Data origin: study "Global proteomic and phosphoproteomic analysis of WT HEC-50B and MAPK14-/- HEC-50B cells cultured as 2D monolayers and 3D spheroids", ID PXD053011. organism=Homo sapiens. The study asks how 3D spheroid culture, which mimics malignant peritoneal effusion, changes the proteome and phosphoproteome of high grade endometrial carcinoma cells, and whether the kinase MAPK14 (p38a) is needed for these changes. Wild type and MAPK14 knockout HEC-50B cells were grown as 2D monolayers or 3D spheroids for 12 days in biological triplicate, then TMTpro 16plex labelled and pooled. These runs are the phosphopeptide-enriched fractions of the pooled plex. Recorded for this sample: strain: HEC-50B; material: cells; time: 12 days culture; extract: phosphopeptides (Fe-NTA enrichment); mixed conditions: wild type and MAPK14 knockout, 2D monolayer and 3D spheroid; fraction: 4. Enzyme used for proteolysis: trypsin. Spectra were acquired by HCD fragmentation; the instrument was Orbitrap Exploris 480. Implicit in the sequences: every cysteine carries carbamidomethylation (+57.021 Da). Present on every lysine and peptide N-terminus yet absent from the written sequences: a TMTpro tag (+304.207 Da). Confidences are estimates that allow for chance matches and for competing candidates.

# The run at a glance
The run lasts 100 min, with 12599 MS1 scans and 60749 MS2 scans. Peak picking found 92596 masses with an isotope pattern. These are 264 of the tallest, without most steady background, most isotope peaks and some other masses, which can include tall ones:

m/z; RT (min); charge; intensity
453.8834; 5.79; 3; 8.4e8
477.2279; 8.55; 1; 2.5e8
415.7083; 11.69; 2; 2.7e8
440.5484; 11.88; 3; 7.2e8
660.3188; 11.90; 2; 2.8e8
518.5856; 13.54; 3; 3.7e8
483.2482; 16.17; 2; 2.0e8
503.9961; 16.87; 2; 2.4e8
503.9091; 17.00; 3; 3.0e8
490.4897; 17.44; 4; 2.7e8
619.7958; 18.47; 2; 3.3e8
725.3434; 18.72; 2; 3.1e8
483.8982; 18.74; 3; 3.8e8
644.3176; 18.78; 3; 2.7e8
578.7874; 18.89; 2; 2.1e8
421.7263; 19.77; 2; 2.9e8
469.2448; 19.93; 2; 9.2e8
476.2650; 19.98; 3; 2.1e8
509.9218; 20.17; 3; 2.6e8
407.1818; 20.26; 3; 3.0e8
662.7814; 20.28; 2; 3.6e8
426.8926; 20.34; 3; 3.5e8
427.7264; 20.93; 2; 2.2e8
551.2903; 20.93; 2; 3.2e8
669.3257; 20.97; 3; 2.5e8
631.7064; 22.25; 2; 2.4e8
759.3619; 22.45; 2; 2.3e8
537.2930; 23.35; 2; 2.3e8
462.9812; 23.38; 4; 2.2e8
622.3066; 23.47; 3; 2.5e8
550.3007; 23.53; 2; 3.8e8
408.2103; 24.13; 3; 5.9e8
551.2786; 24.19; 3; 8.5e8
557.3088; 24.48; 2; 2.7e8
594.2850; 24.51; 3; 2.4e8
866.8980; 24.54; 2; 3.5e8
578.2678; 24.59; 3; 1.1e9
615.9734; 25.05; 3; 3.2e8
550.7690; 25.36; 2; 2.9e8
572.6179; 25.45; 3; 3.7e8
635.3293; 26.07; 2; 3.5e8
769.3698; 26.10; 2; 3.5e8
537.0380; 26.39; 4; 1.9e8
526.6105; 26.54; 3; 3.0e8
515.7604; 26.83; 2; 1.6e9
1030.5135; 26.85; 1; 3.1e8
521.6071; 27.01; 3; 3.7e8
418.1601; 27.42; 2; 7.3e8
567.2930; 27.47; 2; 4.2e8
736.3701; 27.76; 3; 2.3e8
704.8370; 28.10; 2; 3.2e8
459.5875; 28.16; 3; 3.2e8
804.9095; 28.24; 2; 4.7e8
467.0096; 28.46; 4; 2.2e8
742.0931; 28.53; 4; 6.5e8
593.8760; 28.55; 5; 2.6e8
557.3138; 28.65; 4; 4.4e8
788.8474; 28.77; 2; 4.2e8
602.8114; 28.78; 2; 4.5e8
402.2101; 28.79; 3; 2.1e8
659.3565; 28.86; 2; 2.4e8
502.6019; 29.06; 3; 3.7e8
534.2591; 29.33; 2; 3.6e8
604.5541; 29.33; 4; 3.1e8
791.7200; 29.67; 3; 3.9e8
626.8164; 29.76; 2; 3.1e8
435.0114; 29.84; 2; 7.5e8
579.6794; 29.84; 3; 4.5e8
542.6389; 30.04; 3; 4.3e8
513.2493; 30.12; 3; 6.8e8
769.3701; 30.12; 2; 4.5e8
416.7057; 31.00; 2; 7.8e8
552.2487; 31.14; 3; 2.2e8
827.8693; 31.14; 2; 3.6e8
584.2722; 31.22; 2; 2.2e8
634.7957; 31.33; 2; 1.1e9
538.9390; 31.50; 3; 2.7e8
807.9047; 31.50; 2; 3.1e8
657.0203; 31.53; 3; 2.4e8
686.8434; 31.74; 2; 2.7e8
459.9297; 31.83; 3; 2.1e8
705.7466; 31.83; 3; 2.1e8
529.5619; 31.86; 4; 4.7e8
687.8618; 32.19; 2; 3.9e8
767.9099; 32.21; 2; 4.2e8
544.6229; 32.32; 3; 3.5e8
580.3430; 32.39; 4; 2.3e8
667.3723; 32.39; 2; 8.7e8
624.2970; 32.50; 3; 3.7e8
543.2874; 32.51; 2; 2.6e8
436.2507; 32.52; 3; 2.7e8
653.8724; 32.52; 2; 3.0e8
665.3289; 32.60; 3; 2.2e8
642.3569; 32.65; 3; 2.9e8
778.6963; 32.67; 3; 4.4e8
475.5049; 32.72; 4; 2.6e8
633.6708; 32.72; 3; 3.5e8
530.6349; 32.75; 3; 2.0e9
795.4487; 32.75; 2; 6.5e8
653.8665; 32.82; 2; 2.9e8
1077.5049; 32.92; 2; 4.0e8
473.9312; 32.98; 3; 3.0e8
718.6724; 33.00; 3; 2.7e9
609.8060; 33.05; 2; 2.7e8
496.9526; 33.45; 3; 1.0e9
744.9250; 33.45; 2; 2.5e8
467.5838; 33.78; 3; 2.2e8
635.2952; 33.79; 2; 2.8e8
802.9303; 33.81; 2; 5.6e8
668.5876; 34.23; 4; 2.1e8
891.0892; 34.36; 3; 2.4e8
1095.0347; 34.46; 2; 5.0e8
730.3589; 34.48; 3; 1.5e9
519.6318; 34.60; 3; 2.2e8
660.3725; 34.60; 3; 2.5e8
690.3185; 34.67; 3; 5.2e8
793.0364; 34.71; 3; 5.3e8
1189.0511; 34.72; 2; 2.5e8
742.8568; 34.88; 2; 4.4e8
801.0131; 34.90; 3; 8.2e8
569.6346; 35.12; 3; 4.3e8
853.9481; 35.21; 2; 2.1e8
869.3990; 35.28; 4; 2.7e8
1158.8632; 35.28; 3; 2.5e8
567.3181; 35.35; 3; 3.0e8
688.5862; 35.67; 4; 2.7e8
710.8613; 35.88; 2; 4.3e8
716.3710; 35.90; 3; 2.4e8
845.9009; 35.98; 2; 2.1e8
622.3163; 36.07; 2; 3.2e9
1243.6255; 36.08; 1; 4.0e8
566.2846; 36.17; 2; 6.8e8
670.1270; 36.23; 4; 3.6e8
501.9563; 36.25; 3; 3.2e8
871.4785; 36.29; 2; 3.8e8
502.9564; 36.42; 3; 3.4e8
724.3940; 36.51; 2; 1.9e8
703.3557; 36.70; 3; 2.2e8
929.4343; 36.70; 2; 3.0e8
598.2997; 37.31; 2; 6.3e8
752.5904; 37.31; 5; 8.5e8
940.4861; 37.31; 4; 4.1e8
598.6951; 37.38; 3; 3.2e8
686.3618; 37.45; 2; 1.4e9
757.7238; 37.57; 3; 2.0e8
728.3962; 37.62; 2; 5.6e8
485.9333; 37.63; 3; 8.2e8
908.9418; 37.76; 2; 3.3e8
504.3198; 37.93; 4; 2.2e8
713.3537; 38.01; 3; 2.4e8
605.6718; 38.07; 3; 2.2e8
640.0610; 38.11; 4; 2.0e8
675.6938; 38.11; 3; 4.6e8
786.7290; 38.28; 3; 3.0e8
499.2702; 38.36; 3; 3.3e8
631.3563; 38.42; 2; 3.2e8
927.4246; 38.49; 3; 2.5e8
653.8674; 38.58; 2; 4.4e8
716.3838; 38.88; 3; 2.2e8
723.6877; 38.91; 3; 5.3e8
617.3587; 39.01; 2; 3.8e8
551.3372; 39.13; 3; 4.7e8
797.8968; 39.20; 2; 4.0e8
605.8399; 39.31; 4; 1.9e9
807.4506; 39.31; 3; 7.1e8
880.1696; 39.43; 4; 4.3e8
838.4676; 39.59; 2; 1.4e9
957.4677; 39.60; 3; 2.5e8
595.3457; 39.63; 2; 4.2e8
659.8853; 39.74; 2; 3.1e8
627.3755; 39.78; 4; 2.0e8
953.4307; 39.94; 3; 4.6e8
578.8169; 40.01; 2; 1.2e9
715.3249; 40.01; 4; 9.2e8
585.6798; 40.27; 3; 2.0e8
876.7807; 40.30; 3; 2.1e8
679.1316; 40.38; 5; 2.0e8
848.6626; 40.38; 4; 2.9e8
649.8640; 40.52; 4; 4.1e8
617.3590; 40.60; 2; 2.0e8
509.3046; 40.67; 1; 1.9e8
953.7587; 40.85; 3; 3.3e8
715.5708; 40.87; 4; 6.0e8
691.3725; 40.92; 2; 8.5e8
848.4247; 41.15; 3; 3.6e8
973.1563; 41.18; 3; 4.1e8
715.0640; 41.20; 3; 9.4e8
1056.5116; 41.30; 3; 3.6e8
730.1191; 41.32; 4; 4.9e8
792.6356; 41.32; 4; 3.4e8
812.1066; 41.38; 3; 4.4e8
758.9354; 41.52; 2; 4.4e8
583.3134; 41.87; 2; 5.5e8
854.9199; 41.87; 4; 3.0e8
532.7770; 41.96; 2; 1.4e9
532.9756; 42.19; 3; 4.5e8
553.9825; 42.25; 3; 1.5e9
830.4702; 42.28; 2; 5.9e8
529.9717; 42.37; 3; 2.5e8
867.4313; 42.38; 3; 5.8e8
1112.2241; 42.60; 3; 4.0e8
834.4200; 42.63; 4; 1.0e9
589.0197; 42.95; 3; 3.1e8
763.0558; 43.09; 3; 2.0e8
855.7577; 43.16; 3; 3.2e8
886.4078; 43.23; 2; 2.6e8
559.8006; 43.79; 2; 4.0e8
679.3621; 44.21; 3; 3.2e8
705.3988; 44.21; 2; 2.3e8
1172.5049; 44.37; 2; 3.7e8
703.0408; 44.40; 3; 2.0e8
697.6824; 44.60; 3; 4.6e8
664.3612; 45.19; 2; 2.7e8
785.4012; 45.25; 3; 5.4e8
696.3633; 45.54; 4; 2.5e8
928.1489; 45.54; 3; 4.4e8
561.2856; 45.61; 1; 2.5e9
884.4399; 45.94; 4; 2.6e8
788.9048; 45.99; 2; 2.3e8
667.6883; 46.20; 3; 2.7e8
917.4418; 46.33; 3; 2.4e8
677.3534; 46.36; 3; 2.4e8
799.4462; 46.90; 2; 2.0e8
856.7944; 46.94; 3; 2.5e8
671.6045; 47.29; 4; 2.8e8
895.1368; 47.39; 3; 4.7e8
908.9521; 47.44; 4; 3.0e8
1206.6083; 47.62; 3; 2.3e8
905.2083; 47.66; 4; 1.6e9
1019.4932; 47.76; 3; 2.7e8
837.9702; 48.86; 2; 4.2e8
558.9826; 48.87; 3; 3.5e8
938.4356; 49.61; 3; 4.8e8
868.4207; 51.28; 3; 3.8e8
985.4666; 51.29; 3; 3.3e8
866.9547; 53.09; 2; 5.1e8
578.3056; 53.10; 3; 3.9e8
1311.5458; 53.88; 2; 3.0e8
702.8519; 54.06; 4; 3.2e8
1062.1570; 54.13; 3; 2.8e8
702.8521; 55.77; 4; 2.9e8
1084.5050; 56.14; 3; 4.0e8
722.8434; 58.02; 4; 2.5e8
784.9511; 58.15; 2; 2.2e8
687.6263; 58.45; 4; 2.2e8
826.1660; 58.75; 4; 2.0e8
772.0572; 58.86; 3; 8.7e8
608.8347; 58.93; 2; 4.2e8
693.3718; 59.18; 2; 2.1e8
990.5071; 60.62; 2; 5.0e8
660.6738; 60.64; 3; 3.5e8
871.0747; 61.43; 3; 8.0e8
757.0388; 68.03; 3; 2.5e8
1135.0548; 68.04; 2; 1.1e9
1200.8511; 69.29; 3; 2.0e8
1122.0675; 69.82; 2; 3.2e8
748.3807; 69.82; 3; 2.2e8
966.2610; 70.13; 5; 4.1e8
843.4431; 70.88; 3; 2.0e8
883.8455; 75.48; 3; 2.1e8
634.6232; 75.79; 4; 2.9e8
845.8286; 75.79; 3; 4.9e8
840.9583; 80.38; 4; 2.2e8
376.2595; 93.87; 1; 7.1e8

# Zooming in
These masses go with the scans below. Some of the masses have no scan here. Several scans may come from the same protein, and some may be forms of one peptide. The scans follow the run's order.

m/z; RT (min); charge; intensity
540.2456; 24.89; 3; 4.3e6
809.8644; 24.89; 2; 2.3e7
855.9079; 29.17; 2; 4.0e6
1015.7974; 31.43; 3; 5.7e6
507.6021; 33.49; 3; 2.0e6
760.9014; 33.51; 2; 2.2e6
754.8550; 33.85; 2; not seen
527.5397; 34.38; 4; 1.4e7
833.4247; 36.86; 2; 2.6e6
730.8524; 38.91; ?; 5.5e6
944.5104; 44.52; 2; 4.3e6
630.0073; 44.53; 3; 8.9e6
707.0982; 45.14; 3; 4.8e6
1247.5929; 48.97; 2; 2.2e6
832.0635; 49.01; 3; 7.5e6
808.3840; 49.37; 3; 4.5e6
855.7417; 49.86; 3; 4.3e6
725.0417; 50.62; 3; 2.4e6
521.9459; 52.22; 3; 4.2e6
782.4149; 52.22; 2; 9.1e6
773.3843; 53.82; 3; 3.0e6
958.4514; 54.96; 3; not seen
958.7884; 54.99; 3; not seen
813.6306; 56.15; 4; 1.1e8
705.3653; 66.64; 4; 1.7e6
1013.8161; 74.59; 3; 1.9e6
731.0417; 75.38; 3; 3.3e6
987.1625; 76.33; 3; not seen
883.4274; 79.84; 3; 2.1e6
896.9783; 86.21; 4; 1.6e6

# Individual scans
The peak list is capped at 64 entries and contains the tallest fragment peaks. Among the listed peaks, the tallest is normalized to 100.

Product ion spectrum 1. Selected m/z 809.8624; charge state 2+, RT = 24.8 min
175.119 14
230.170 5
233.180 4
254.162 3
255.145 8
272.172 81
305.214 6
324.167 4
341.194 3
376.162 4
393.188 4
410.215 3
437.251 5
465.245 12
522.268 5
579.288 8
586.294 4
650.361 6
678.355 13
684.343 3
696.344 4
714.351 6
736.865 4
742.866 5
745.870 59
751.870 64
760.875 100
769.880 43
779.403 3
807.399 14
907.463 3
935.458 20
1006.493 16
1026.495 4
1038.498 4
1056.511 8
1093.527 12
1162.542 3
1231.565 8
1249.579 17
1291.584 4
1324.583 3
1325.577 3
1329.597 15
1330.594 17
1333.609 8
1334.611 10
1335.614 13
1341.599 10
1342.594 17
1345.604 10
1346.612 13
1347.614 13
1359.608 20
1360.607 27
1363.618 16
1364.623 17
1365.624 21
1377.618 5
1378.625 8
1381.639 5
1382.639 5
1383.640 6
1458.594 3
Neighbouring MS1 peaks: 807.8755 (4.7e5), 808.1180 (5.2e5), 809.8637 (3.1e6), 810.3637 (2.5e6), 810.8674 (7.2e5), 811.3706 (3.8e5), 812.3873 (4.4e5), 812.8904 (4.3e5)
Shortlist:
#1 CGGVEQASSS(ph)PR (95%)
Protein: Zinc finger MYM-type protein 4 (ZMYM4, Q5VZL5)
Fragment ions: 175.119: y1+ | 254.162: y2-H2O+ | 255.145: y2-NH3+ | 272.172: y2+ | 305.214: whole tag | 341.194: y3-H3PO4+ | 437.251: a1+ | 465.245: b1+ | 522.268: b2+ | 579.288: b3+ | 586.294: y6-H3PO4+ | 650.361: a4+ | 678.355: b4+ | 714.351: y7-H3PO4+ | 760.875: p-H3PO4++ | 779.403: a5+ | 807.399: b5+ | 907.463: a6+ | 935.458: b6+ | 1006.493: b7+ | 1056.511: y11-H3PO4+ | 1093.527: b8+ | 1162.542: b9-H2O+ | 1249.579: b10-H3PO4+

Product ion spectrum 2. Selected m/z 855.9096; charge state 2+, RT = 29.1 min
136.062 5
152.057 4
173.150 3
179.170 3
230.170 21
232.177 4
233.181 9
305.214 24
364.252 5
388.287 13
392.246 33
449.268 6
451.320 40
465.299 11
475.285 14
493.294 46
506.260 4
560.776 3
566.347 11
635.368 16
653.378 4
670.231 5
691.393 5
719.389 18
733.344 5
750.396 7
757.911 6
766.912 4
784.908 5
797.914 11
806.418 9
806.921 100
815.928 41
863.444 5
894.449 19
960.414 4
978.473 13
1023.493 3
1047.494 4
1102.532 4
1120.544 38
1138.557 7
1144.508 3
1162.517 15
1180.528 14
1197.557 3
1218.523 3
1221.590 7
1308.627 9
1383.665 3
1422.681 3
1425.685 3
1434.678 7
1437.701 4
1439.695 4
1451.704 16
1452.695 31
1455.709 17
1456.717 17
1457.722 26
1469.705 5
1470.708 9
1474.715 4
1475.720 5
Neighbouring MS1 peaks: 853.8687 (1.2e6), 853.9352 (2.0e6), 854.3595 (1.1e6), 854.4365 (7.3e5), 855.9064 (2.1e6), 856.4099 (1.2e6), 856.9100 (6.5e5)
Shortlist:
#1 STPESGDS(ph)DK (99%)
Protein: OTU domain-containing protein 7B (OTUD7B, Q6GQQ9)
Fragment ions: 305.214: whole tag | 364.252: a1+ | 392.246: b1+ | 451.320: y1+ | 465.299: a2+ | 475.285: b2-H2O+ | 493.294: b2+ | 560.776: y8-H3PO4++ | 566.347: y2+ | 635.368: y3-H3PO4+ | 691.393: a4+ | 719.389: b4+ | 733.344: y3+ | 750.396: y4-H3PO4+ | 806.418: b5+ | 806.921: p-H3PO4++ | 863.444: b6+ | 894.449: y6-H3PO4+ | 978.473: b7+ | 1023.493: y7-H3PO4+ | 1047.494: b8-H3PO4+ | 1120.544: y8-H3PO4+ | 1162.517: b9-H3PO4+ | 1218.523: y8+ | 1221.590: y9-H3PO4+

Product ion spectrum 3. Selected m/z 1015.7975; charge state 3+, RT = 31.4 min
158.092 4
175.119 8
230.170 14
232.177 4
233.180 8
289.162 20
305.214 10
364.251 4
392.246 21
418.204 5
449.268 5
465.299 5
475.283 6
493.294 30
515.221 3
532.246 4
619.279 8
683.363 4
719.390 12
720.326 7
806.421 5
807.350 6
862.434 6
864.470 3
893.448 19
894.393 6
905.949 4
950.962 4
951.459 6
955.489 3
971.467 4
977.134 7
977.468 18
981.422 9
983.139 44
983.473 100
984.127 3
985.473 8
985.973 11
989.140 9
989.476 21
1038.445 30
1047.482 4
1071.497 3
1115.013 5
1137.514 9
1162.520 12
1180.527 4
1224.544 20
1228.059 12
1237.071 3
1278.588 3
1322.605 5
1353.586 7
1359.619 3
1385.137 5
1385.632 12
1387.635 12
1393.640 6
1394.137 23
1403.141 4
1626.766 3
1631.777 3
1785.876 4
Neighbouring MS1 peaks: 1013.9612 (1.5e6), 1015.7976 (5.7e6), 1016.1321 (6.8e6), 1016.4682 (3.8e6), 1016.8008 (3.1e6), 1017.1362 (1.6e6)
Compared with scan 2, this peptide measures about 1334.57 Da heavier. The peaks in common include that scan's b1+, b2+, b4+ and b5+. Shifted by that mass: that scan's y1+ to 1785.876 (y15+ here).
Shortlist:
#1 STPESGDS(ph)DKESVGSSSTSNEGGR (99%)
Protein: OTU domain-containing protein 7B (OTUD7B, Q6GQQ9)
Fragment ions: 158.092: y1-NH3+ | 175.119: y1+ | 289.162: y3+ | 305.214: whole tag | 364.251: a1+ | 392.246: b1+ | 418.204: y4+ | 465.299: a2+ | 475.283: b2-H2O+ | 493.294: b2+ | 515.221: y5-NH3+ | 532.246: y5+ | 619.279: y6+ | 719.390: b4+ | 720.326: y7+ | 806.421: b5+ | 862.434: b11-H3PO4++ | 893.448: y15++ | 894.393: y9+ | 905.949: b12-H3PO4++ | 950.962: y16++ | 951.459: y16++ iso1 | 955.489: b13-H3PO4++ | 981.422: y10+ | 983.139: p-H3PO4+++ | 983.473: p-H3PO4+++ iso1 | 985.473: y17-H3PO4++ | 985.973: y17-H3PO4++ iso1 | 1038.445: y11+ | 1047.482: b8-H3PO4+ | 1071.497: y19-H3PO4++ | 1115.013: y20-H3PO4++ | 1137.514: y12+ | 1162.520: b9-H3PO4+ | 1224.544: y13+ | 1228.059: y22-H3PO4++ | 1278.588: y23-H3PO4++ | 1353.586: y14+ | 1785.876: y15+

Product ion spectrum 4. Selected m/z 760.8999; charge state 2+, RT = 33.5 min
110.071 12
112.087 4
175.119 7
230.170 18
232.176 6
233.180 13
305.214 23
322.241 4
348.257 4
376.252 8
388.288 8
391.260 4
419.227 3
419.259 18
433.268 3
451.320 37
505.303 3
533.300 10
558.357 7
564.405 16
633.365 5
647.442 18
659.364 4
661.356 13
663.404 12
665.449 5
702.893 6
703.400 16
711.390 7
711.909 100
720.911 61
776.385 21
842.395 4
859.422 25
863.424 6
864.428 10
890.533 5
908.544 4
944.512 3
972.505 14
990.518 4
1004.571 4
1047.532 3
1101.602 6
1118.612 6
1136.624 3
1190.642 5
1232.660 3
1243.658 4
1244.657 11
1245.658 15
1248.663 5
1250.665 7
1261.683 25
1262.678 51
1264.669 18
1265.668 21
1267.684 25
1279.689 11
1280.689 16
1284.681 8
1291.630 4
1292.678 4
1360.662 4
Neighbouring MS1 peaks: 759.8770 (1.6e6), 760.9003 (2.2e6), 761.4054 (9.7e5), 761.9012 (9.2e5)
Shortlist:
#1 NNQDT(ph)LK (99%)
Protein: Unconventional myosin-X (MYO10, Q9HD67)
Fragment ions: 305.214: whole tag | 391.260: a1+ | 419.259: b1+ | 451.320: y1+ | 505.303: a2+ | 533.300: b2+ | 564.405: y2+ | 633.365: a3+ | 647.442: y3-H3PO4+ | 661.356: b3+ | 711.909: p-H3PO4++ | 776.385: b4+ | 859.422: b5-H3PO4+ | 890.533: y5-H3PO4+ | 972.505: b6-H3PO4+ | 1004.571: y6-H3PO4+

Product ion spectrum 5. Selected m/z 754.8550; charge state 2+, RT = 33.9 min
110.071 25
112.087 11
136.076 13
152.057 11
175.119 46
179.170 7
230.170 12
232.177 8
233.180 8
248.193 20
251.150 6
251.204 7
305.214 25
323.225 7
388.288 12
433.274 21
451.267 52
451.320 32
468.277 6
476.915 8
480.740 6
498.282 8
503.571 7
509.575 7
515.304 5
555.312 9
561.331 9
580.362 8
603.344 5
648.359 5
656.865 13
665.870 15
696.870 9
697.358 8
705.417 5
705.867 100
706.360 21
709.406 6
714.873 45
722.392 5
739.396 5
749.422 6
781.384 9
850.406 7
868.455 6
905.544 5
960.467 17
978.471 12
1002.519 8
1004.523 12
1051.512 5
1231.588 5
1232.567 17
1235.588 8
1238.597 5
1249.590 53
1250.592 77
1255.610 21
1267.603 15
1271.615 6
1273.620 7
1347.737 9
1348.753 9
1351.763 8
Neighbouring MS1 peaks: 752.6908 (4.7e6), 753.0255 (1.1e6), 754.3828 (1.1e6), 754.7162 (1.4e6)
Shortlist:
#1 QQS(ph)TNDYIR (70%)
#2 QQST(ph)NDYIR (30%)
These differ only in where the modification sits.
Protein: CKLF-like MARVEL transmembrane domain-containing protein 4 (CMTM4, Q8IZR5)
Fragment ions (top candidate): 112.087: imm. R-NH3 | 136.076: imm. Y | 175.119: y1+ | 305.214: whole tag | 433.274: b1+ | 451.267: y3+ | 561.331: b2+ | 705.867: p-H3PO4++ | 781.384: y6+ | 850.406: y7-H3PO4+ | 960.467: b6-H3PO4+ | 978.471: y8-H3PO4+

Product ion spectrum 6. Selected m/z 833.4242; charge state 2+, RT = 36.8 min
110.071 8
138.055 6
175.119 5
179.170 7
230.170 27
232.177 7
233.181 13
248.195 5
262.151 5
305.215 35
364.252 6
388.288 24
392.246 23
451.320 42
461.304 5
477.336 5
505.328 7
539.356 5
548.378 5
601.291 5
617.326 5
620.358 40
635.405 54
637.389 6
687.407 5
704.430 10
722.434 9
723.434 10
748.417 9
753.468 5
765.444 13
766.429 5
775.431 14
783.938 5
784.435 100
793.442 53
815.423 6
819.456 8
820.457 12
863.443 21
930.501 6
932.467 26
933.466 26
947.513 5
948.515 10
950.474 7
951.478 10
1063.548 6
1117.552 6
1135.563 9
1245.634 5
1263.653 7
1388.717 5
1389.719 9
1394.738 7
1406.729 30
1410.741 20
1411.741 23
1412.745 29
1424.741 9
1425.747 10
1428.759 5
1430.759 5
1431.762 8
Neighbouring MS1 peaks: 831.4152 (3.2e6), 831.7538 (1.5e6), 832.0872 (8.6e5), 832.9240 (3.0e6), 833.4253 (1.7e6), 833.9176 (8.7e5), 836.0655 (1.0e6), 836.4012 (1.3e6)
Shortlist:
#1 SLDQDS(ph)PSK picked at isotope +1 (90%)
#2 SLDS(ph)NGAGEK (5%)
Different peptides fit this precursor.
Fragment ions (top candidate): 305.215: whole tag | 364.252: a1+ | 392.246: b1+ | 451.320: y1+ | 477.336: a2+ | 505.328: b2+ | 620.358: b3+ | 635.405: y3+ | 704.430: y4-H3PO4+ | 748.417: b4+ | 783.938: p-H3PO4++ | 784.435: p-H3PO4++ iso1 | 819.456: y5-H3PO4+ | 820.457: y5-H3PO4+ iso1 | 863.443: b5+ | 932.467: b6-H3PO4+ | 933.466: b6-H3PO4+ iso1 | 947.513: y6-H3PO4+ | 948.515: y6-H3PO4+ iso1

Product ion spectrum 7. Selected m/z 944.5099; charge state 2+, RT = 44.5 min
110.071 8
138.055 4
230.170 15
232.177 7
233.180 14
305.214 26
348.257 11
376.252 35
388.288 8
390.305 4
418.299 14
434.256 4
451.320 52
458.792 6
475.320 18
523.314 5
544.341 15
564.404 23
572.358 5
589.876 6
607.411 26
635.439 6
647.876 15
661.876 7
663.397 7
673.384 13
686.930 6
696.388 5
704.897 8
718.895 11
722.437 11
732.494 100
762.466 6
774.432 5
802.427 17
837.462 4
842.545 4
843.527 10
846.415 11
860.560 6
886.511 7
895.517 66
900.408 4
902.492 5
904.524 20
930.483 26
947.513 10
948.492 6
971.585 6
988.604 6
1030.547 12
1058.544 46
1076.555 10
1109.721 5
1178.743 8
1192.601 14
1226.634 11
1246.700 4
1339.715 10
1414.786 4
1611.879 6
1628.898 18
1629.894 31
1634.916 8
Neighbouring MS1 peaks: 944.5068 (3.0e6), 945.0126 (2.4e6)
Shortlist:
#1 AVS(ph)EEQQPALK (99%)
Protein: ATP-binding cassette sub-family F member 1 (ABCF1, Q8NE71)
Fragment ions: 305.214: whole tag | 348.257: a1+ | 376.252: b1+ | 451.320: y1+ | 475.320: b2+ | 544.341: b3-H3PO4+ | 564.404: y2+ | 635.439: y3+ | 673.384: b4-H3PO4+ | 732.494: y4+ | 802.427: b5-H3PO4+ | 843.527: y5-NH3+ | 860.560: y5+ | 895.517: p-H3PO4++ | 900.408: b5+ | 930.483: b6-H3PO4+ | 971.585: y6-NH3+ | 988.604: y6+ | 1058.544: b7-H3PO4+ | 1226.634: b9-H3PO4+ | 1246.700: y8+ | 1339.715: b10-H3PO4+ | 1414.786: y10-H3PO4+

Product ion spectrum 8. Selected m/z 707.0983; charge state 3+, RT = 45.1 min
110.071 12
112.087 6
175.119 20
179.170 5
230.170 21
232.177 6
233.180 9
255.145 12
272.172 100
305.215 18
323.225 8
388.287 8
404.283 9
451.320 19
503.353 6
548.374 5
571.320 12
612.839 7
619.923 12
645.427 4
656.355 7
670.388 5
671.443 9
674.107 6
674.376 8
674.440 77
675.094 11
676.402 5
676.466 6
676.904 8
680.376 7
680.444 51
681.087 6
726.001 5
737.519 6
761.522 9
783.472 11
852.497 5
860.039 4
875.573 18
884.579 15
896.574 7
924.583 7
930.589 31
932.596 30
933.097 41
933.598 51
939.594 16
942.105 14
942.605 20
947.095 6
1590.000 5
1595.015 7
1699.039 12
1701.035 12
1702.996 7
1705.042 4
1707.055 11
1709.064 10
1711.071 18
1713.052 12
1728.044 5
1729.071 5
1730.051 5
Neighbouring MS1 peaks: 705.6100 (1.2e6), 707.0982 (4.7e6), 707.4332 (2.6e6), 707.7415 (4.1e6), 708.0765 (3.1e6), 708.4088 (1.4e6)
Shortlist:
#1 KKS(ph)IVAVEPR (99%)
Protein: Zinc finger MYM-type protein 4 (ZMYM4, Q5VZL5)
Fragment ions: 112.087: imm. R-NH3 | 175.119: y1+ | 255.145: y2-NH3+ | 272.172: y2+ | 305.215: whole tag | 571.320: y5+ | 619.923: b3-H3PO4++ | 670.388: y6+ | 674.440: p-H3PO4+++ | 676.466: b4-H3PO4++ | 726.001: b5-H3PO4++ | 737.519: b1+ | 761.522: b6-H3PO4++ | 783.472: y7+ | 852.497: y8-H3PO4+ | 860.039: b7++ | 875.573: b8-H3PO4++

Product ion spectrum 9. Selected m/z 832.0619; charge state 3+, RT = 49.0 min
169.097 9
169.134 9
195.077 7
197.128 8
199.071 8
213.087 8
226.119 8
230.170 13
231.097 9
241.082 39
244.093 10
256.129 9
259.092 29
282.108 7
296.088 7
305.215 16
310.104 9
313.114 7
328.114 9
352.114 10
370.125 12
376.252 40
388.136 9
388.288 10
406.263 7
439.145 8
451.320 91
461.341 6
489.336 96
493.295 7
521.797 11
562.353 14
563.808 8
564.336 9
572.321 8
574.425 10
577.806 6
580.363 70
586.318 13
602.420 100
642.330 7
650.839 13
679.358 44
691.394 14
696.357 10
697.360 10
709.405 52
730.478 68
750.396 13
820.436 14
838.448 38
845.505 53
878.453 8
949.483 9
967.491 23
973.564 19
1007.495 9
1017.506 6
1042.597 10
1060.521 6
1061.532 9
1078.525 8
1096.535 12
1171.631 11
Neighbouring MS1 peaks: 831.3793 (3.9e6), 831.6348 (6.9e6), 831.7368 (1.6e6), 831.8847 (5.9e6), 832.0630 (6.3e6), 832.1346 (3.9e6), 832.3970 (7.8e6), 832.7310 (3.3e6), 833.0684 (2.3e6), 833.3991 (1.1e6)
Shortlist:
#1 ALIQDQS(ph)EEEEEEEK (99%)
Protein: ATP-binding cassette sub-family F member 1 (ABCF1, Q8NE71)
Fragment ions: 231.097: internal EE-CO | 241.082: internal EE-H2O | 244.093: internal QD | 259.092: internal EE | 305.215: whole tag | 370.125: internal EEE-H2O | 376.252: b1+ | 388.136: internal EEE | 451.320: y1+ | 461.341: a2+ | 489.336: b2+ | 562.353: y2-H2O+ | 574.425: a3+ | 580.363: y2+ | 602.420: b3+ | 691.394: y3-H2O+ | 709.405: y3+ | 730.478: b4+ | 820.436: y4-H2O+ | 838.448: y4+ | 845.505: b5+ | 949.483: y5-H2O+ | 967.491: y5+ | 973.564: b6+ | 1078.525: y6-H2O+ | 1096.535: y6+ | 1171.631: b8-H3PO4+

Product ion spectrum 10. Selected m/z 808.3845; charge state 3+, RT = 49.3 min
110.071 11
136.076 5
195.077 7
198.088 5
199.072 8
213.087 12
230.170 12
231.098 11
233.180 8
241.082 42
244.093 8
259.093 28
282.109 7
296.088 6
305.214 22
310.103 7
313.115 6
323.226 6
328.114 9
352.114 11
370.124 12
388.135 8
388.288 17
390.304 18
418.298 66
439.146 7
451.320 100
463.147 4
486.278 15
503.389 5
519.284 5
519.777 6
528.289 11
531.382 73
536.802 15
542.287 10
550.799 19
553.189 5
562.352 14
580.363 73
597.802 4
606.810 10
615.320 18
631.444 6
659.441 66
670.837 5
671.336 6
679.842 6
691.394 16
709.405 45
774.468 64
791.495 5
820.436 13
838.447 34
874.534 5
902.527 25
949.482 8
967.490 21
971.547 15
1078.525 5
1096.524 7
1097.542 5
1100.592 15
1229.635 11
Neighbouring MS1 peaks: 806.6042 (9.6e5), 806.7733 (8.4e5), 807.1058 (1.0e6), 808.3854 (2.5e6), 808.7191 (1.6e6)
Compared with scan 9, this peptide measures about 71.03 Da lighter. Shared peaks include scan 9's y1+, y2+, y3+, y4+, y5+ and y6+. Moved by the same mass: that scan's b2+ to 418.298 (b1+ here), b3+ to 531.382 (b2+ here), b4+ to 659.441 (b3+ here), b5+ to 774.468 (b4+ here), b6+ to 902.527 (b5+ here).
Shortlist:
#1 LIQDQS(ph)EEEEEEEK (99%)
Protein: ATP-binding cassette sub-family F member 1 (ABCF1, Q8NE71)
Fragment ions: 231.098: internal EE-CO | 241.082: internal EE-H2O | 244.093: internal QD | 259.093: internal EE | 305.214: whole tag | 370.124: internal EEE-H2O | 388.135: internal EEE | 390.304: a1+ | 418.298: b1+ | 451.320: y1+ | 503.389: a2+ | 531.382: b2+ | 562.352: y2-H2O+ | 580.363: y2+ | 631.444: a3+ | 659.441: b3+ | 691.394: y3-H2O+ | 709.405: y3+ | 774.468: b4+ | 820.436: y4-H2O+ | 838.447: y4+ | 874.534: a5+ | 902.527: b5+ | 949.482: y5-H2O+ | 967.490: y5+ | 971.547: b6-H3PO4+ | 1078.525: y6-H2O+ | 1096.524: y6+ | 1100.592: b7-H3PO4+ | 1229.635: b8-H3PO4+

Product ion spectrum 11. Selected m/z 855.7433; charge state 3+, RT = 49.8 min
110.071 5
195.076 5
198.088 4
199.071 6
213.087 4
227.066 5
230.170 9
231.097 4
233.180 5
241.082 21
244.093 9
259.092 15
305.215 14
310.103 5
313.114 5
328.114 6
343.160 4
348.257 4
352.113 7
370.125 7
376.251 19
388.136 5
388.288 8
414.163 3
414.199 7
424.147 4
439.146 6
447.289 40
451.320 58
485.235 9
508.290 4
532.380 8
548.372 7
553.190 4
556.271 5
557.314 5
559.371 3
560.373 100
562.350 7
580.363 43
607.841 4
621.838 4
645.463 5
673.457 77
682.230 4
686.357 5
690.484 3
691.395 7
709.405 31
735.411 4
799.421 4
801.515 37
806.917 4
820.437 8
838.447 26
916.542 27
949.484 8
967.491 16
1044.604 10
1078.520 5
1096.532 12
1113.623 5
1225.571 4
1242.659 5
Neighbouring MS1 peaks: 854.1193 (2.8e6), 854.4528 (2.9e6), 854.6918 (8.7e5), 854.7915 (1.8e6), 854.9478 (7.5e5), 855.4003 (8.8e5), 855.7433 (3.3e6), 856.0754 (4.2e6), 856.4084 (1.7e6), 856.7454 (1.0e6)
Relative to scan 9, this peptide measures about 71.04 Da heavier. Recurring here: scan 9's b1+, y1+, y2+, y3+, y4+, y5+ and y6+. Shifted by that mass: scan 9's b2+ to 560.373 (b3+ here), b3+ to 673.457 (b4+ here), b4+ to 801.515 (b5+ here), b5+ to 916.542 (b6+ here), b6+ to 1044.604 (b7+ here).
Shortlist:
#1 AALIQDQS(ph)EEEEEEEK (99%)
Protein: ATP-binding cassette sub-family F member 1 (ABCF1, Q8NE71)
Fragment ions: 231.097: internal EE-CO | 241.082: internal EE-H2O | 244.093: internal QD | 259.092: internal EE | 305.215: whole tag | 348.257: a1+ | 370.125: internal EEE-H2O | 376.251: b1+ | 388.136: internal EEE | 447.289: b2+ | 451.320: y1+ | 485.235: internal IQDQ | 532.380: a3+ | 560.373: b3+ | 562.350: y2-H2O+ | 580.363: y2+ | 645.463: a4+ | 673.457: b4+ | 691.395: y3-H2O+ | 709.405: y3+ | 801.515: b5+ | 820.437: y4-H2O+ | 838.447: y4+ | 916.542: b6+ | 949.484: y5-H2O+ | 967.491: y5+ | 1044.604: b7+ | 1078.520: y6-H2O+ | 1096.532: y6+ | 1113.623: b8-H3PO4+ | 1225.571: y7+ | 1242.659: b9-H3PO4+

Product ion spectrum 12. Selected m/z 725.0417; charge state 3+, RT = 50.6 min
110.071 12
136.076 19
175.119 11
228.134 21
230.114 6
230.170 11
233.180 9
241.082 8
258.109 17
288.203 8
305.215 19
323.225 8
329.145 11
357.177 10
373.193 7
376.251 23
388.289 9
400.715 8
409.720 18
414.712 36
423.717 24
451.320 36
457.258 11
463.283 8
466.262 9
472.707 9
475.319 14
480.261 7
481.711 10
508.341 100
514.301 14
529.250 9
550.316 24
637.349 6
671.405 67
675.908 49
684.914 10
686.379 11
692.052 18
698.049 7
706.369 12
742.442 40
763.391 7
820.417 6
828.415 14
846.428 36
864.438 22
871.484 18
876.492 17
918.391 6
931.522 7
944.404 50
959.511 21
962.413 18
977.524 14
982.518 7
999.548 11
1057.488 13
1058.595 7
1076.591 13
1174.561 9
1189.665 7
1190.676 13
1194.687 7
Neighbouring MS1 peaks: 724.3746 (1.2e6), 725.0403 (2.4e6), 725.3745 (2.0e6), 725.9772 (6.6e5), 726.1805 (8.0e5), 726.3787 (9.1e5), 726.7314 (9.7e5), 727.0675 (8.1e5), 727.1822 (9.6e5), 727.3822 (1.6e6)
Shortlist:
#1 ASSSS(ph)GTIVQEAYGK (90%)
#2 ASSS(ph)SGTIVQEAYGK (5%)
These differ only in where the modification sits.
Protein: Nesprin-2 (SYNE2, Q8WXH0)
Fragment ions (top candidate): 136.076: imm. Y | 228.134: internal VQ | 230.114: internal QE-CO | 258.109: internal QE | 305.215: whole tag | 329.145: internal QEA | 357.177: internal VQE | 376.251: b1+ | 451.320: y1+ | 463.283: b2+ | 508.341: y2+ | 550.316: b3+ | 637.349: b4+ | 671.405: y3+ | 706.369: b5-H3PO4+ | 742.442: y4+ | 763.391: b6-H3PO4+ | 864.438: b7-H3PO4+ | 871.484: y5+ | 944.404: b7-H2O+ | 962.413: b7+ | 977.524: b8-H3PO4+ | 982.518: y6-NH3+ | 999.548: y6+ | 1057.488: b8-H2O+ | 1076.591: b9-H3PO4+ | 1174.561: b9+

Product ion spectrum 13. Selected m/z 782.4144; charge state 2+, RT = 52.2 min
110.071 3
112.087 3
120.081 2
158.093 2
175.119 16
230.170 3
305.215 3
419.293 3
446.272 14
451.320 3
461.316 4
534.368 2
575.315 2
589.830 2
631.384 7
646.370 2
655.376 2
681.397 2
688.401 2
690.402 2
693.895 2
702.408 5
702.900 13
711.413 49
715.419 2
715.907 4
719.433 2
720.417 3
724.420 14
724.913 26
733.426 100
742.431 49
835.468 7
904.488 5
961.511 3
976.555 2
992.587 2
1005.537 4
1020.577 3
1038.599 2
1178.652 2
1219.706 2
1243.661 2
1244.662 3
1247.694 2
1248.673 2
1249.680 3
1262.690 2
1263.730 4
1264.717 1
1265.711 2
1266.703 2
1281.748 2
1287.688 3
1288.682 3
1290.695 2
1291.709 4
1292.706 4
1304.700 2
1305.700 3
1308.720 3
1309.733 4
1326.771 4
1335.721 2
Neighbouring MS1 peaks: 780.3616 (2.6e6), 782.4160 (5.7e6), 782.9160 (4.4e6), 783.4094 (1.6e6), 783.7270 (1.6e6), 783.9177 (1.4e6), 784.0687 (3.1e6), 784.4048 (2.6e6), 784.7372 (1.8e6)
Shortlist:
#1 RTS(ph)FLEGTLR (95%)
Protein: Unconventional myosin-X (MYO10, Q9HD67)
Fragment ions: 112.087: imm. R-NH3 | 120.081: imm. F | 158.093: y1-NH3+ | 175.119: y1+ | 305.215: whole tag | 446.272: y4+ | 461.316: b1+ | 534.368: a2+ | 575.315: y5+ | 589.830: b8-H3PO4++ | 631.384: b3-H3PO4+ | 646.370: b9-H3PO4++ | 688.401: y6+ | 733.426: p-H3PO4++ | 835.468: y7+ | 904.488: y8-H3PO4+ | 1005.537: y9-H3PO4+ | 1020.577: b6-H3PO4+ | 1178.652: b8-H3PO4+

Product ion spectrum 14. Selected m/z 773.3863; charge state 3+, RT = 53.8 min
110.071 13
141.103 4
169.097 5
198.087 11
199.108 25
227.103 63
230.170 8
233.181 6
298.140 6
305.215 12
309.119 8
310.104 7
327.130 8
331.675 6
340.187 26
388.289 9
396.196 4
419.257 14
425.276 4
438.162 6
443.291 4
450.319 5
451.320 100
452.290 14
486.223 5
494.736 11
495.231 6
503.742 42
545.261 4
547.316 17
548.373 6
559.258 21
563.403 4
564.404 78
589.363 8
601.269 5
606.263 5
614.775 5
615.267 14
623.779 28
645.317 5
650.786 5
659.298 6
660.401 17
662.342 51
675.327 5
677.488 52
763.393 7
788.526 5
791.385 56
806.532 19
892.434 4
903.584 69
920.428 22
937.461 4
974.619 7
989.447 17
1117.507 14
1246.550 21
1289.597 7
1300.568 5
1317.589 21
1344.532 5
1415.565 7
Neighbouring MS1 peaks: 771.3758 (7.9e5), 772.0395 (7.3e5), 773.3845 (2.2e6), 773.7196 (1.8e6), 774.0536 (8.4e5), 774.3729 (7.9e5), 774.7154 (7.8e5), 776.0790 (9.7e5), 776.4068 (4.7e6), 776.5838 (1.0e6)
Shortlist:
#1 NQDEES(ph)QEAPELLK (99%)
Protein: ATP-binding cassette sub-family F member 1 (ABCF1, Q8NE71)
Fragment ions: 141.103: internal AP-CO | 169.097: internal AP | 199.108: internal PE-CO | 227.103: internal PE | 298.140: internal EAP | 305.215: whole tag | 340.187: internal PEL | 419.257: b1+ | 443.291: y5-H2O++ | 451.320: y1+ | 452.290: y5++ | 547.316: b2+ | 564.404: y2+ | 645.317: b3-NH3+ | 662.342: b3+ | 677.488: y3+ | 763.393: a4+ | 788.526: y4-H2O+ | 791.385: b4+ | 806.532: y4+ | 892.434: a5+ | 903.584: y5+ | 920.428: b5+ | 974.619: y6+ | 989.447: b6-H3PO4+ | 1117.507: b7-H3PO4+ | 1246.550: b8-H3PO4+ | 1317.589: b9-H3PO4+ | 1344.532: b8+ | 1415.565: b9+

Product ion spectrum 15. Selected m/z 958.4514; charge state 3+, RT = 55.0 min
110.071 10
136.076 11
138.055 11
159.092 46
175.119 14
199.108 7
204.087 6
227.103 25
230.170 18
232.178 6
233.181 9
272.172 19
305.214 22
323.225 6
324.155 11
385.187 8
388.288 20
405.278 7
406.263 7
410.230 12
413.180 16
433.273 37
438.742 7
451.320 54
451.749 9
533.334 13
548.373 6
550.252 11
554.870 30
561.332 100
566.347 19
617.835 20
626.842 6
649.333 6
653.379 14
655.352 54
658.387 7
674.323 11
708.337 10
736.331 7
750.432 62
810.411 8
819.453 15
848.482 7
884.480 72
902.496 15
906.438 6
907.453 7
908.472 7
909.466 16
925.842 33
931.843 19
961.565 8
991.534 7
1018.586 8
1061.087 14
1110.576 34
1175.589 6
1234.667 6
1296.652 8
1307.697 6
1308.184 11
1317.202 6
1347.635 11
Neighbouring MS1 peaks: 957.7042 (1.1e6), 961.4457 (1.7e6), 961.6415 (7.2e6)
Shortlist:
#1 QQPPEPEWIGDGESTS(ph)PSDK picked at isotope +1 (90%)
Protein: ATP-binding cassette sub-family F member 1 (ABCF1, Q8NE71)
Fragment ions: 159.092: imm. W | 199.108: internal PE-CO | 227.103: internal PE | 305.214: whole tag | 324.155: internal PPE | 405.278: a1+ | 410.230: y5-H3PO4++ | 413.180: internal PEW | 433.273: b1+ | 451.320: y1+ | 533.334: a2+ | 550.252: internal PPEPE | 561.332: b2+ | 566.347: y2+ | 653.379: y3+ | 658.387: b3+ | 736.331: internal PPEPEW | 750.432: y4+ | 819.453: y5-H3PO4+ | 884.480: b5+ | 1110.576: b7+ | 1296.652: b8+

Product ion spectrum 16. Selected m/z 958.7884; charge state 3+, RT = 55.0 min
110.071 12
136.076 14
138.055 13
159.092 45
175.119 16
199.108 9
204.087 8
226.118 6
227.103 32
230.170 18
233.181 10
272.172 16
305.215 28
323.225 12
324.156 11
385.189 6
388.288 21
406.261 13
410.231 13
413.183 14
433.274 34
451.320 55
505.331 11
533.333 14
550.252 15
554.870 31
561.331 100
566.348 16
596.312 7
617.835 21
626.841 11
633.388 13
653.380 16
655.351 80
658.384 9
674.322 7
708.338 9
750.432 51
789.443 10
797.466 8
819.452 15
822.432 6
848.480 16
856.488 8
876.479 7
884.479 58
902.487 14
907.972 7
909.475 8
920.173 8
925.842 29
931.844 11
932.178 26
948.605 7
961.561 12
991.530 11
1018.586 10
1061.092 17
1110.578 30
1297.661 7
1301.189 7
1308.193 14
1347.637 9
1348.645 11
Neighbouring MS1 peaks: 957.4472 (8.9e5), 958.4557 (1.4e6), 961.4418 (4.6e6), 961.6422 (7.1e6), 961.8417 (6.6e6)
Shortlist:
#1 QQPPEPEWIGDGESTS(ph)PSDK picked at isotope +2 (95%)
Protein: ATP-binding cassette sub-family F member 1 (ABCF1, Q8NE71)
Fragment ions: 159.092: imm. W | 305.215: whole tag | 324.156: internal PPE | 410.231: y5-H3PO4++ | 413.183: internal PEW | 433.274: b1+ | 451.320: y1+ | 533.333: a2+ | 550.252: internal PPEPE | 561.331: b2+ | 566.348: y2+ | 653.380: y3+ | 658.384: b3+ | 750.432: y4+ | 819.452: y5-H3PO4+ | 856.488: a5+ | 884.479: b5+ | 1110.578: b7+

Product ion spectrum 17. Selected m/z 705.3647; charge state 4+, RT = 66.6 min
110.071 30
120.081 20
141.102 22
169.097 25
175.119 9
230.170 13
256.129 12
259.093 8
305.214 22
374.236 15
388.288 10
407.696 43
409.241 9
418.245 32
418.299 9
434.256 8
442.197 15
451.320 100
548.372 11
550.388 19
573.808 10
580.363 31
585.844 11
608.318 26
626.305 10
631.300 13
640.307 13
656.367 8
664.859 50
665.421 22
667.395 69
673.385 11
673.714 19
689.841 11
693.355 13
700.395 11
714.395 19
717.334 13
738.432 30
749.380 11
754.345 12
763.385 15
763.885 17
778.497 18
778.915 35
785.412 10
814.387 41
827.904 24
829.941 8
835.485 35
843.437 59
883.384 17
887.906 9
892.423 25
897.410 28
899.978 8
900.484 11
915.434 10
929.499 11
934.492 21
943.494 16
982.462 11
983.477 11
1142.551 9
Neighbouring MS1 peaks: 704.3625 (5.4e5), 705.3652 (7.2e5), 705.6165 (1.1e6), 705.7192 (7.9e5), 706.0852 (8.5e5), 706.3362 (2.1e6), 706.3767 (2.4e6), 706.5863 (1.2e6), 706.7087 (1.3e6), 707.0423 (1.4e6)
Shortlist:
#1 EINAREES(ph)LVEELSPASEK (99%)
Protein: Bcl-2-like protein 13 (BCL2L13, Q9BXK5)
Fragment ions: 141.102: internal PA-CO | 169.097: internal PA | 256.129: internal SPA | 259.093: internal EE | 305.214: whole tag | 409.241: y5-H2O++ | 418.245: y5++ | 434.256: b1+ | 451.320: y1+ | 573.808: b7++ | 580.363: y2+ | 608.318: b8-H3PO4++ | 664.859: b9-H3PO4++ | 667.395: y3+ | 714.395: b10-H3PO4++ | 738.432: y4+ | 763.385: b10++ | 763.885: b10++ iso1 | 778.915: b11-H3PO4++ | 827.904: b11++ | 835.485: y5+ | 843.437: b12-H3PO4++ | 892.423: b12++ | 899.978: b13-H3PO4++ | 900.484: b13-H3PO4++ iso1 | 943.494: b14-H3PO4++ | 983.477: b14-H2O++

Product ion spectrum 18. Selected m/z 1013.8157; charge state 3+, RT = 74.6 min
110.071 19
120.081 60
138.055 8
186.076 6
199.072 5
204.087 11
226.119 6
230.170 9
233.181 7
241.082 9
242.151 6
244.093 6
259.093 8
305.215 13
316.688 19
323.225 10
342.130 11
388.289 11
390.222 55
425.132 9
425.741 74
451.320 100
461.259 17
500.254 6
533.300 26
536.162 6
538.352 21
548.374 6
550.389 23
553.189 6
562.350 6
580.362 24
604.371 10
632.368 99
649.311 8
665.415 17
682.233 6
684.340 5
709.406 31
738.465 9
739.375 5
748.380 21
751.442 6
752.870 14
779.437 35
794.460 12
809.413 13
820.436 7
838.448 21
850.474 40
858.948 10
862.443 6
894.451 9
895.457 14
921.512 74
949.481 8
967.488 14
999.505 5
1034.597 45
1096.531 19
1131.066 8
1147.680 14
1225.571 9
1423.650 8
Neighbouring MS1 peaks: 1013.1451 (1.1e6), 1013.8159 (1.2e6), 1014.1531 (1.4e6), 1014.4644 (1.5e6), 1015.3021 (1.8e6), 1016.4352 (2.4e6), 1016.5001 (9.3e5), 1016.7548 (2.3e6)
Against scan 11, the neutral mass is about 474.22 Da heavier. Shared peaks include that scan's y1+, y2+, y3+, y4+, y5+, y6+ and y7+. Shifted by that mass: that scan's b1+ to 850.474 (b6+ here), b2+ to 921.512 (b7+ here), b3+ to 1034.597 (b8+ here), b4+ to 1147.680 (b9+ here).
Shortlist:
#1 GGNVFAALIQDQS(ph)EEEEEEEK (99%)
Protein: ATP-binding cassette sub-family F member 1 (ABCF1, Q8NE71)
Fragment ions: 120.081: imm. F | 241.082: internal EE-H2O | 242.151: internal IQ | 244.093: internal QD | 259.093: internal EE | 305.215: whole tag | 451.320: y1+ | 533.300: b3+ | 562.350: y2-H2O+ | 580.362: y2+ | 604.371: a4+ | 632.368: b4+ | 709.406: y3+ | 751.442: a5+ | 779.437: b5+ | 820.436: y4-H2O+ | 838.448: y4+ | 850.474: b6+ | 921.512: b7+ | 949.481: y5-H2O+ | 967.488: y5+ | 1034.597: b8+ | 1096.531: y6+ | 1147.680: b9+ | 1225.571: y7+ | 1423.650: y9-H3PO4+

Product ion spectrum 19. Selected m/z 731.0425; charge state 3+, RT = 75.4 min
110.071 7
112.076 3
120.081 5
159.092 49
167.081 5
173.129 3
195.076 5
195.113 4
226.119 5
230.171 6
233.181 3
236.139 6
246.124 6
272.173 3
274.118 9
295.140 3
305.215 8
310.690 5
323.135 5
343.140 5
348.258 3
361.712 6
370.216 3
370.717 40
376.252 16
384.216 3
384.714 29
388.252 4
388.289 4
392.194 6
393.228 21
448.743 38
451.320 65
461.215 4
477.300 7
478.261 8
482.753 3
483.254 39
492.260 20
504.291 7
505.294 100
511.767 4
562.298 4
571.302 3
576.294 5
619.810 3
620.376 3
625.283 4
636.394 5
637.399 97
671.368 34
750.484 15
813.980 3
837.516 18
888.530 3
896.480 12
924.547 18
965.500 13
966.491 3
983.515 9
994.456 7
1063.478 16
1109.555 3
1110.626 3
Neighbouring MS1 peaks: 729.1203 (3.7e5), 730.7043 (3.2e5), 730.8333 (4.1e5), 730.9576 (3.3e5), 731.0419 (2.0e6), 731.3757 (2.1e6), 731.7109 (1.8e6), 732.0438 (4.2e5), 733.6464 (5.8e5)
Shortlist:
#1 AEPS(ph)PQSWSSLWK (99%)
Protein: Nesprin-2 (SYNE2, Q8WXH0)
Fragment ions: 159.092: imm. W | 226.119: internal PQ | 246.124: internal SW-CO | 274.118: internal SW | 305.215: whole tag | 310.690: y2-NH3++ | 348.258: a1+ | 376.252: b1+ | 451.320: y1+ | 477.300: a2+ | 505.294: b2+ | 620.376: y2-NH3+ | 637.399: y2+ | 671.368: b4-H3PO4+ | 750.484: y3+ | 837.516: y4+ | 896.480: b6-H3PO4+ | 924.547: y5+ | 983.515: b7-H3PO4+ | 994.456: b6+ | 1063.478: b7-H2O+ | 1110.626: y6+

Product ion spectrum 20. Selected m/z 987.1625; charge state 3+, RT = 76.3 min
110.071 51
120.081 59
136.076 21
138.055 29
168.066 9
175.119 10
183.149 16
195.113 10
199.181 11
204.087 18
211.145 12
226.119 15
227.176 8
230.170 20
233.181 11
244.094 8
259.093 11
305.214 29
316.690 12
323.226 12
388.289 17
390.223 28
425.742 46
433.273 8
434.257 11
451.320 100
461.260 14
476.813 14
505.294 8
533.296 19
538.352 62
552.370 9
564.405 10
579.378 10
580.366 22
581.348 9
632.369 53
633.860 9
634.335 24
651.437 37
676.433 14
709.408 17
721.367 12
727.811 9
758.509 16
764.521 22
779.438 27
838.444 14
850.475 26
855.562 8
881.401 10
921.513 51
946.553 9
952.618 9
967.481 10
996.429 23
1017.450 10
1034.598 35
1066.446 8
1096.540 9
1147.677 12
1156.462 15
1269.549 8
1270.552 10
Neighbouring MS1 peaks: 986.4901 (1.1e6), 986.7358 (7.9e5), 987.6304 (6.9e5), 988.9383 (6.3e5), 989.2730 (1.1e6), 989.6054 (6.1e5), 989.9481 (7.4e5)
Compared with scan 18, the neutral mass is about 79.96 Da lighter. The peaks in common include scan 18's b8+, b9+, y1+, y2+, y3+, y4+, y5+ and y6+.
Shortlist:
#1 GGNVFAALIQDQSEEEEEEEK (99%)
Protein: ATP-binding cassette sub-family F member 1 (ABCF1, Q8NE71)
Fragment ions: 120.081: imm. F | 305.214: whole tag | 451.320: y1+ | 533.296: b3+ | 580.366: y2+ | 632.369: b4+ | 709.408: y3+ | 779.438: b5+ | 838.444: y4+ | 850.475: b6+ | 921.513: b7+ | 967.481: y5+ | 1034.598: b8+ | 1096.540: y6+ | 1147.677: b9+

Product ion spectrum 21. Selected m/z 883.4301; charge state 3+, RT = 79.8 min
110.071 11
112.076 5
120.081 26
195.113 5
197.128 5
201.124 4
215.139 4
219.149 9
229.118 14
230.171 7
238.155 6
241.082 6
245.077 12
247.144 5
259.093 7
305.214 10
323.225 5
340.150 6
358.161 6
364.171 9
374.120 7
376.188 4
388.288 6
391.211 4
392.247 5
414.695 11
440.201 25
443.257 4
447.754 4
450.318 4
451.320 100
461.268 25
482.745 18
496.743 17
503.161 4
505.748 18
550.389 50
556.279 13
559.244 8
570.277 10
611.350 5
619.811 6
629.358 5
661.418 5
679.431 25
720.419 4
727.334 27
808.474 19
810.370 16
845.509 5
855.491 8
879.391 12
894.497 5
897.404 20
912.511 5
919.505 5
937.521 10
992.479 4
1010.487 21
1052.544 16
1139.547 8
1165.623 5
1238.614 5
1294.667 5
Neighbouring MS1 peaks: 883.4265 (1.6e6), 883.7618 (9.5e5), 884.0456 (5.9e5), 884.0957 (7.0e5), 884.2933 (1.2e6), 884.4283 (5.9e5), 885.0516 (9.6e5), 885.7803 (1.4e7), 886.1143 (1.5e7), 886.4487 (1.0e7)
Shortlist:
#1 SS(ph)PATS(ph)LFVELDEEEVK (75%)
#2 SS(ph)PAT(ph)SLFVELDEEEVK (20%)
These differ only in where the modification sits.
Protein: Bcl-2-like protein 13 (BCL2L13, Q9BXK5)
Fragment ions (top candidate): 120.081: imm. F | 201.124: internal VE-CO | 219.149: internal FV-CO | 229.118: internal VE | 241.082: internal EE-H2O | 245.077: internal DE | 247.144: internal FV | 259.093: internal EE | 305.214: whole tag | 340.150: internal ELD-H2O | 358.161: internal ELD | 374.120: internal DEE | 376.188: internal FVE | 392.247: b1+ | 451.320: y1+ | 461.268: b2-H3PO4+ | 503.161: internal DEEE | 550.389: y2+ | 559.244: b2+ | 629.358: b4-H3PO4+ | 661.418: y3-H2O+ | 679.431: y3+ | 727.334: b4+ | 808.474: y4+ | 810.370: b5-H2O+ | 897.404: b6-H3PO4+ | 919.505: y5-H2O+ | 937.521: y5+ | 1010.487: b7-H3PO4+ | 1052.544: y6+ | 1165.623: y7+ | 1294.667: y8+

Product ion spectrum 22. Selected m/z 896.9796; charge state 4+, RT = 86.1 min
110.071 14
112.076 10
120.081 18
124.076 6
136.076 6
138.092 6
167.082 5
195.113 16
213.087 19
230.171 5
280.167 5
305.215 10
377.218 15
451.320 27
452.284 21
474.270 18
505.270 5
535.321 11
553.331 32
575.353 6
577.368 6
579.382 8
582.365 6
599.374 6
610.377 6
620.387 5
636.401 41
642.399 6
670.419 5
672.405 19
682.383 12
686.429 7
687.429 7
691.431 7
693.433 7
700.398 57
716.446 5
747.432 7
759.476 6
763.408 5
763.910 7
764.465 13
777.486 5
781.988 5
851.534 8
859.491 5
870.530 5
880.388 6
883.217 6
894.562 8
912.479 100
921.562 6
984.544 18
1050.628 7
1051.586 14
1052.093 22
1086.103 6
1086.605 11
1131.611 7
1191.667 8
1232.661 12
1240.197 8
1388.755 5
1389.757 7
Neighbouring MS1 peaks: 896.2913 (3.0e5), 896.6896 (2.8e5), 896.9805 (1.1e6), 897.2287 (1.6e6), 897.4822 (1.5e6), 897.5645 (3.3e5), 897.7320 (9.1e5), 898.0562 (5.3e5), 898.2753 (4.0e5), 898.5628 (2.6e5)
Shortlist:
#1 FTFPDPPPLS(ph)PPVLGLHGVTFGYQGQK (99%)
Protein: ATP-binding cassette sub-family F member 1 (ABCF1, Q8NE71)
Fragment ions: 110.071: imm. H | 120.081: imm. F | 136.076: imm. Y | 195.113: internal PP | 213.087: internal PD | 305.215: whole tag | 451.320: y1+ | 452.284: b1+ | 535.321: b2-H2O+ | 553.331: b2+ | 577.368: internal PPVLGL | 579.382: y2+ | 636.401: y3+ | 672.405: a3+ | 682.383: b3-H2O+ | 700.398: b3+ | 747.432: y4-NH3+ | 763.408: y11++ | 763.910: y11++ iso1 | 764.465: y4+ | 912.479: b5+ | 984.544: y6+ | 1051.586: y17++ | 1052.093: y17++ iso1 | 1086.103: y18-H3PO4++ | 1086.605: y18-H3PO4++ iso1 | 1131.611: y7+ | 1232.661: y8+ | 1388.755: y10+ | 1389.757: y10+ iso1

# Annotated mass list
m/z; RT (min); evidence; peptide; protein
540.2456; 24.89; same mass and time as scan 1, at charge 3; CGGVEQASSS(ph)PR; ZMYM4
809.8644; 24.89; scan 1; CGGVEQASSS(ph)PR; ZMYM4
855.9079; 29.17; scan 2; STPESGDS(ph)DK; OTUD7B
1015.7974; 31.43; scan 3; STPESGDS(ph)DKESVGSSSTSNEGGR; OTUD7B
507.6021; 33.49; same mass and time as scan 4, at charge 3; NNQDT(ph)LK; MYO10
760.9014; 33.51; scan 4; NNQDT(ph)LK; MYO10
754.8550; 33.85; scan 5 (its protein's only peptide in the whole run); QQS(ph)TNDYIR (site uncertain); CMTM4 (rests on one peptide)
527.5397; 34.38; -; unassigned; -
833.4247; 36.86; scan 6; SLDQDS(ph)PSK picked at isotope +1; -
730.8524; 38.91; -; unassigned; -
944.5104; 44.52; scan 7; AVS(ph)EEQQPALK; ABCF1
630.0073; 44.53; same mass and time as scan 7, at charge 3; AVS(ph)EEQQPALK; ABCF1
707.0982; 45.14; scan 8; KKS(ph)IVAVEPR; ZMYM4
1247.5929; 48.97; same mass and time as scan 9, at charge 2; ALIQDQS(ph)EEEEEEEK; ABCF1
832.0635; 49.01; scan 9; ALIQDQS(ph)EEEEEEEK; ABCF1
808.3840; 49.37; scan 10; LIQDQS(ph)EEEEEEEK; ABCF1
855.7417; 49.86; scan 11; AALIQDQS(ph)EEEEEEEK; ABCF1
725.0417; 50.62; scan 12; ASSSS(ph)GTIVQEAYGK (site uncertain); SYNE2
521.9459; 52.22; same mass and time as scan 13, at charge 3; RTS(ph)FLEGTLR; MYO10
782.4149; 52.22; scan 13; RTS(ph)FLEGTLR; MYO10
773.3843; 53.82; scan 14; NQDEES(ph)QEAPELLK; ABCF1
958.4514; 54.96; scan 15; QQPPEPEWIGDGESTS(ph)PSDK picked at isotope +1; ABCF1
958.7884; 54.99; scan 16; QQPPEPEWIGDGESTS(ph)PSDK picked at isotope +2; ABCF1
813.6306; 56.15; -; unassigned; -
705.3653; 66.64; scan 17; EINAREES(ph)LVEELSPASEK; BCL2L13
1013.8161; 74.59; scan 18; GGNVFAALIQDQS(ph)EEEEEEEK; ABCF1
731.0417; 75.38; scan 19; AEPS(ph)PQSWSSLWK; SYNE2
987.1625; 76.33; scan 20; GGNVFAALIQDQSEEEEEEEK; ABCF1
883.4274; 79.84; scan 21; SS(ph)PATS(ph)LFVELDEEEVK (site uncertain); BCL2L13
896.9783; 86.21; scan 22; FTFPDPPPLS(ph)PPVLGLHGVTFGYQGQK; ABCF1

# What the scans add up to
- Scans 1 and 8: 2 peptides of Zinc finger MYM-type protein 4 (ZMYM4, Q5VZL5). These scans cover residues 1179-1188 and 1232-1243 of its 1548 residues.
- Scans 2 and 3: 2 peptides of OTU domain-containing protein 7B (OTUD7B, Q6GQQ9). These scans cover residues 460-483 of its 843 residues.
- Scans 4 and 13: 2 peptides of Unconventional myosin-X (MYO10, Q9HD67). These scans cover residues 595-601 and 1881-1890 of its 2058 residues.
- Scans 7, 9, 10, 11, 14, 15, 16, 18, 20 and 22: 8 peptides of ATP-binding cassette sub-family F member 1 (ABCF1, Q8NE71). These scans cover residues 7-26, 128-148, 164-174, 590-603 and 612-638 of its 845 residues.
- Scans 12 and 19: 2 peptides of Nesprin-2 (SYNE2, Q8WXH0). These scans cover residues 4133-4145 and 4155-4169 of its 6885 residues.
- Scans 17 and 21: 2 peptides of Bcl-2-like protein 13 (BCL2L13, Q9BXK5). These scans cover residues 370-386 and 413-431 of its 485 residues.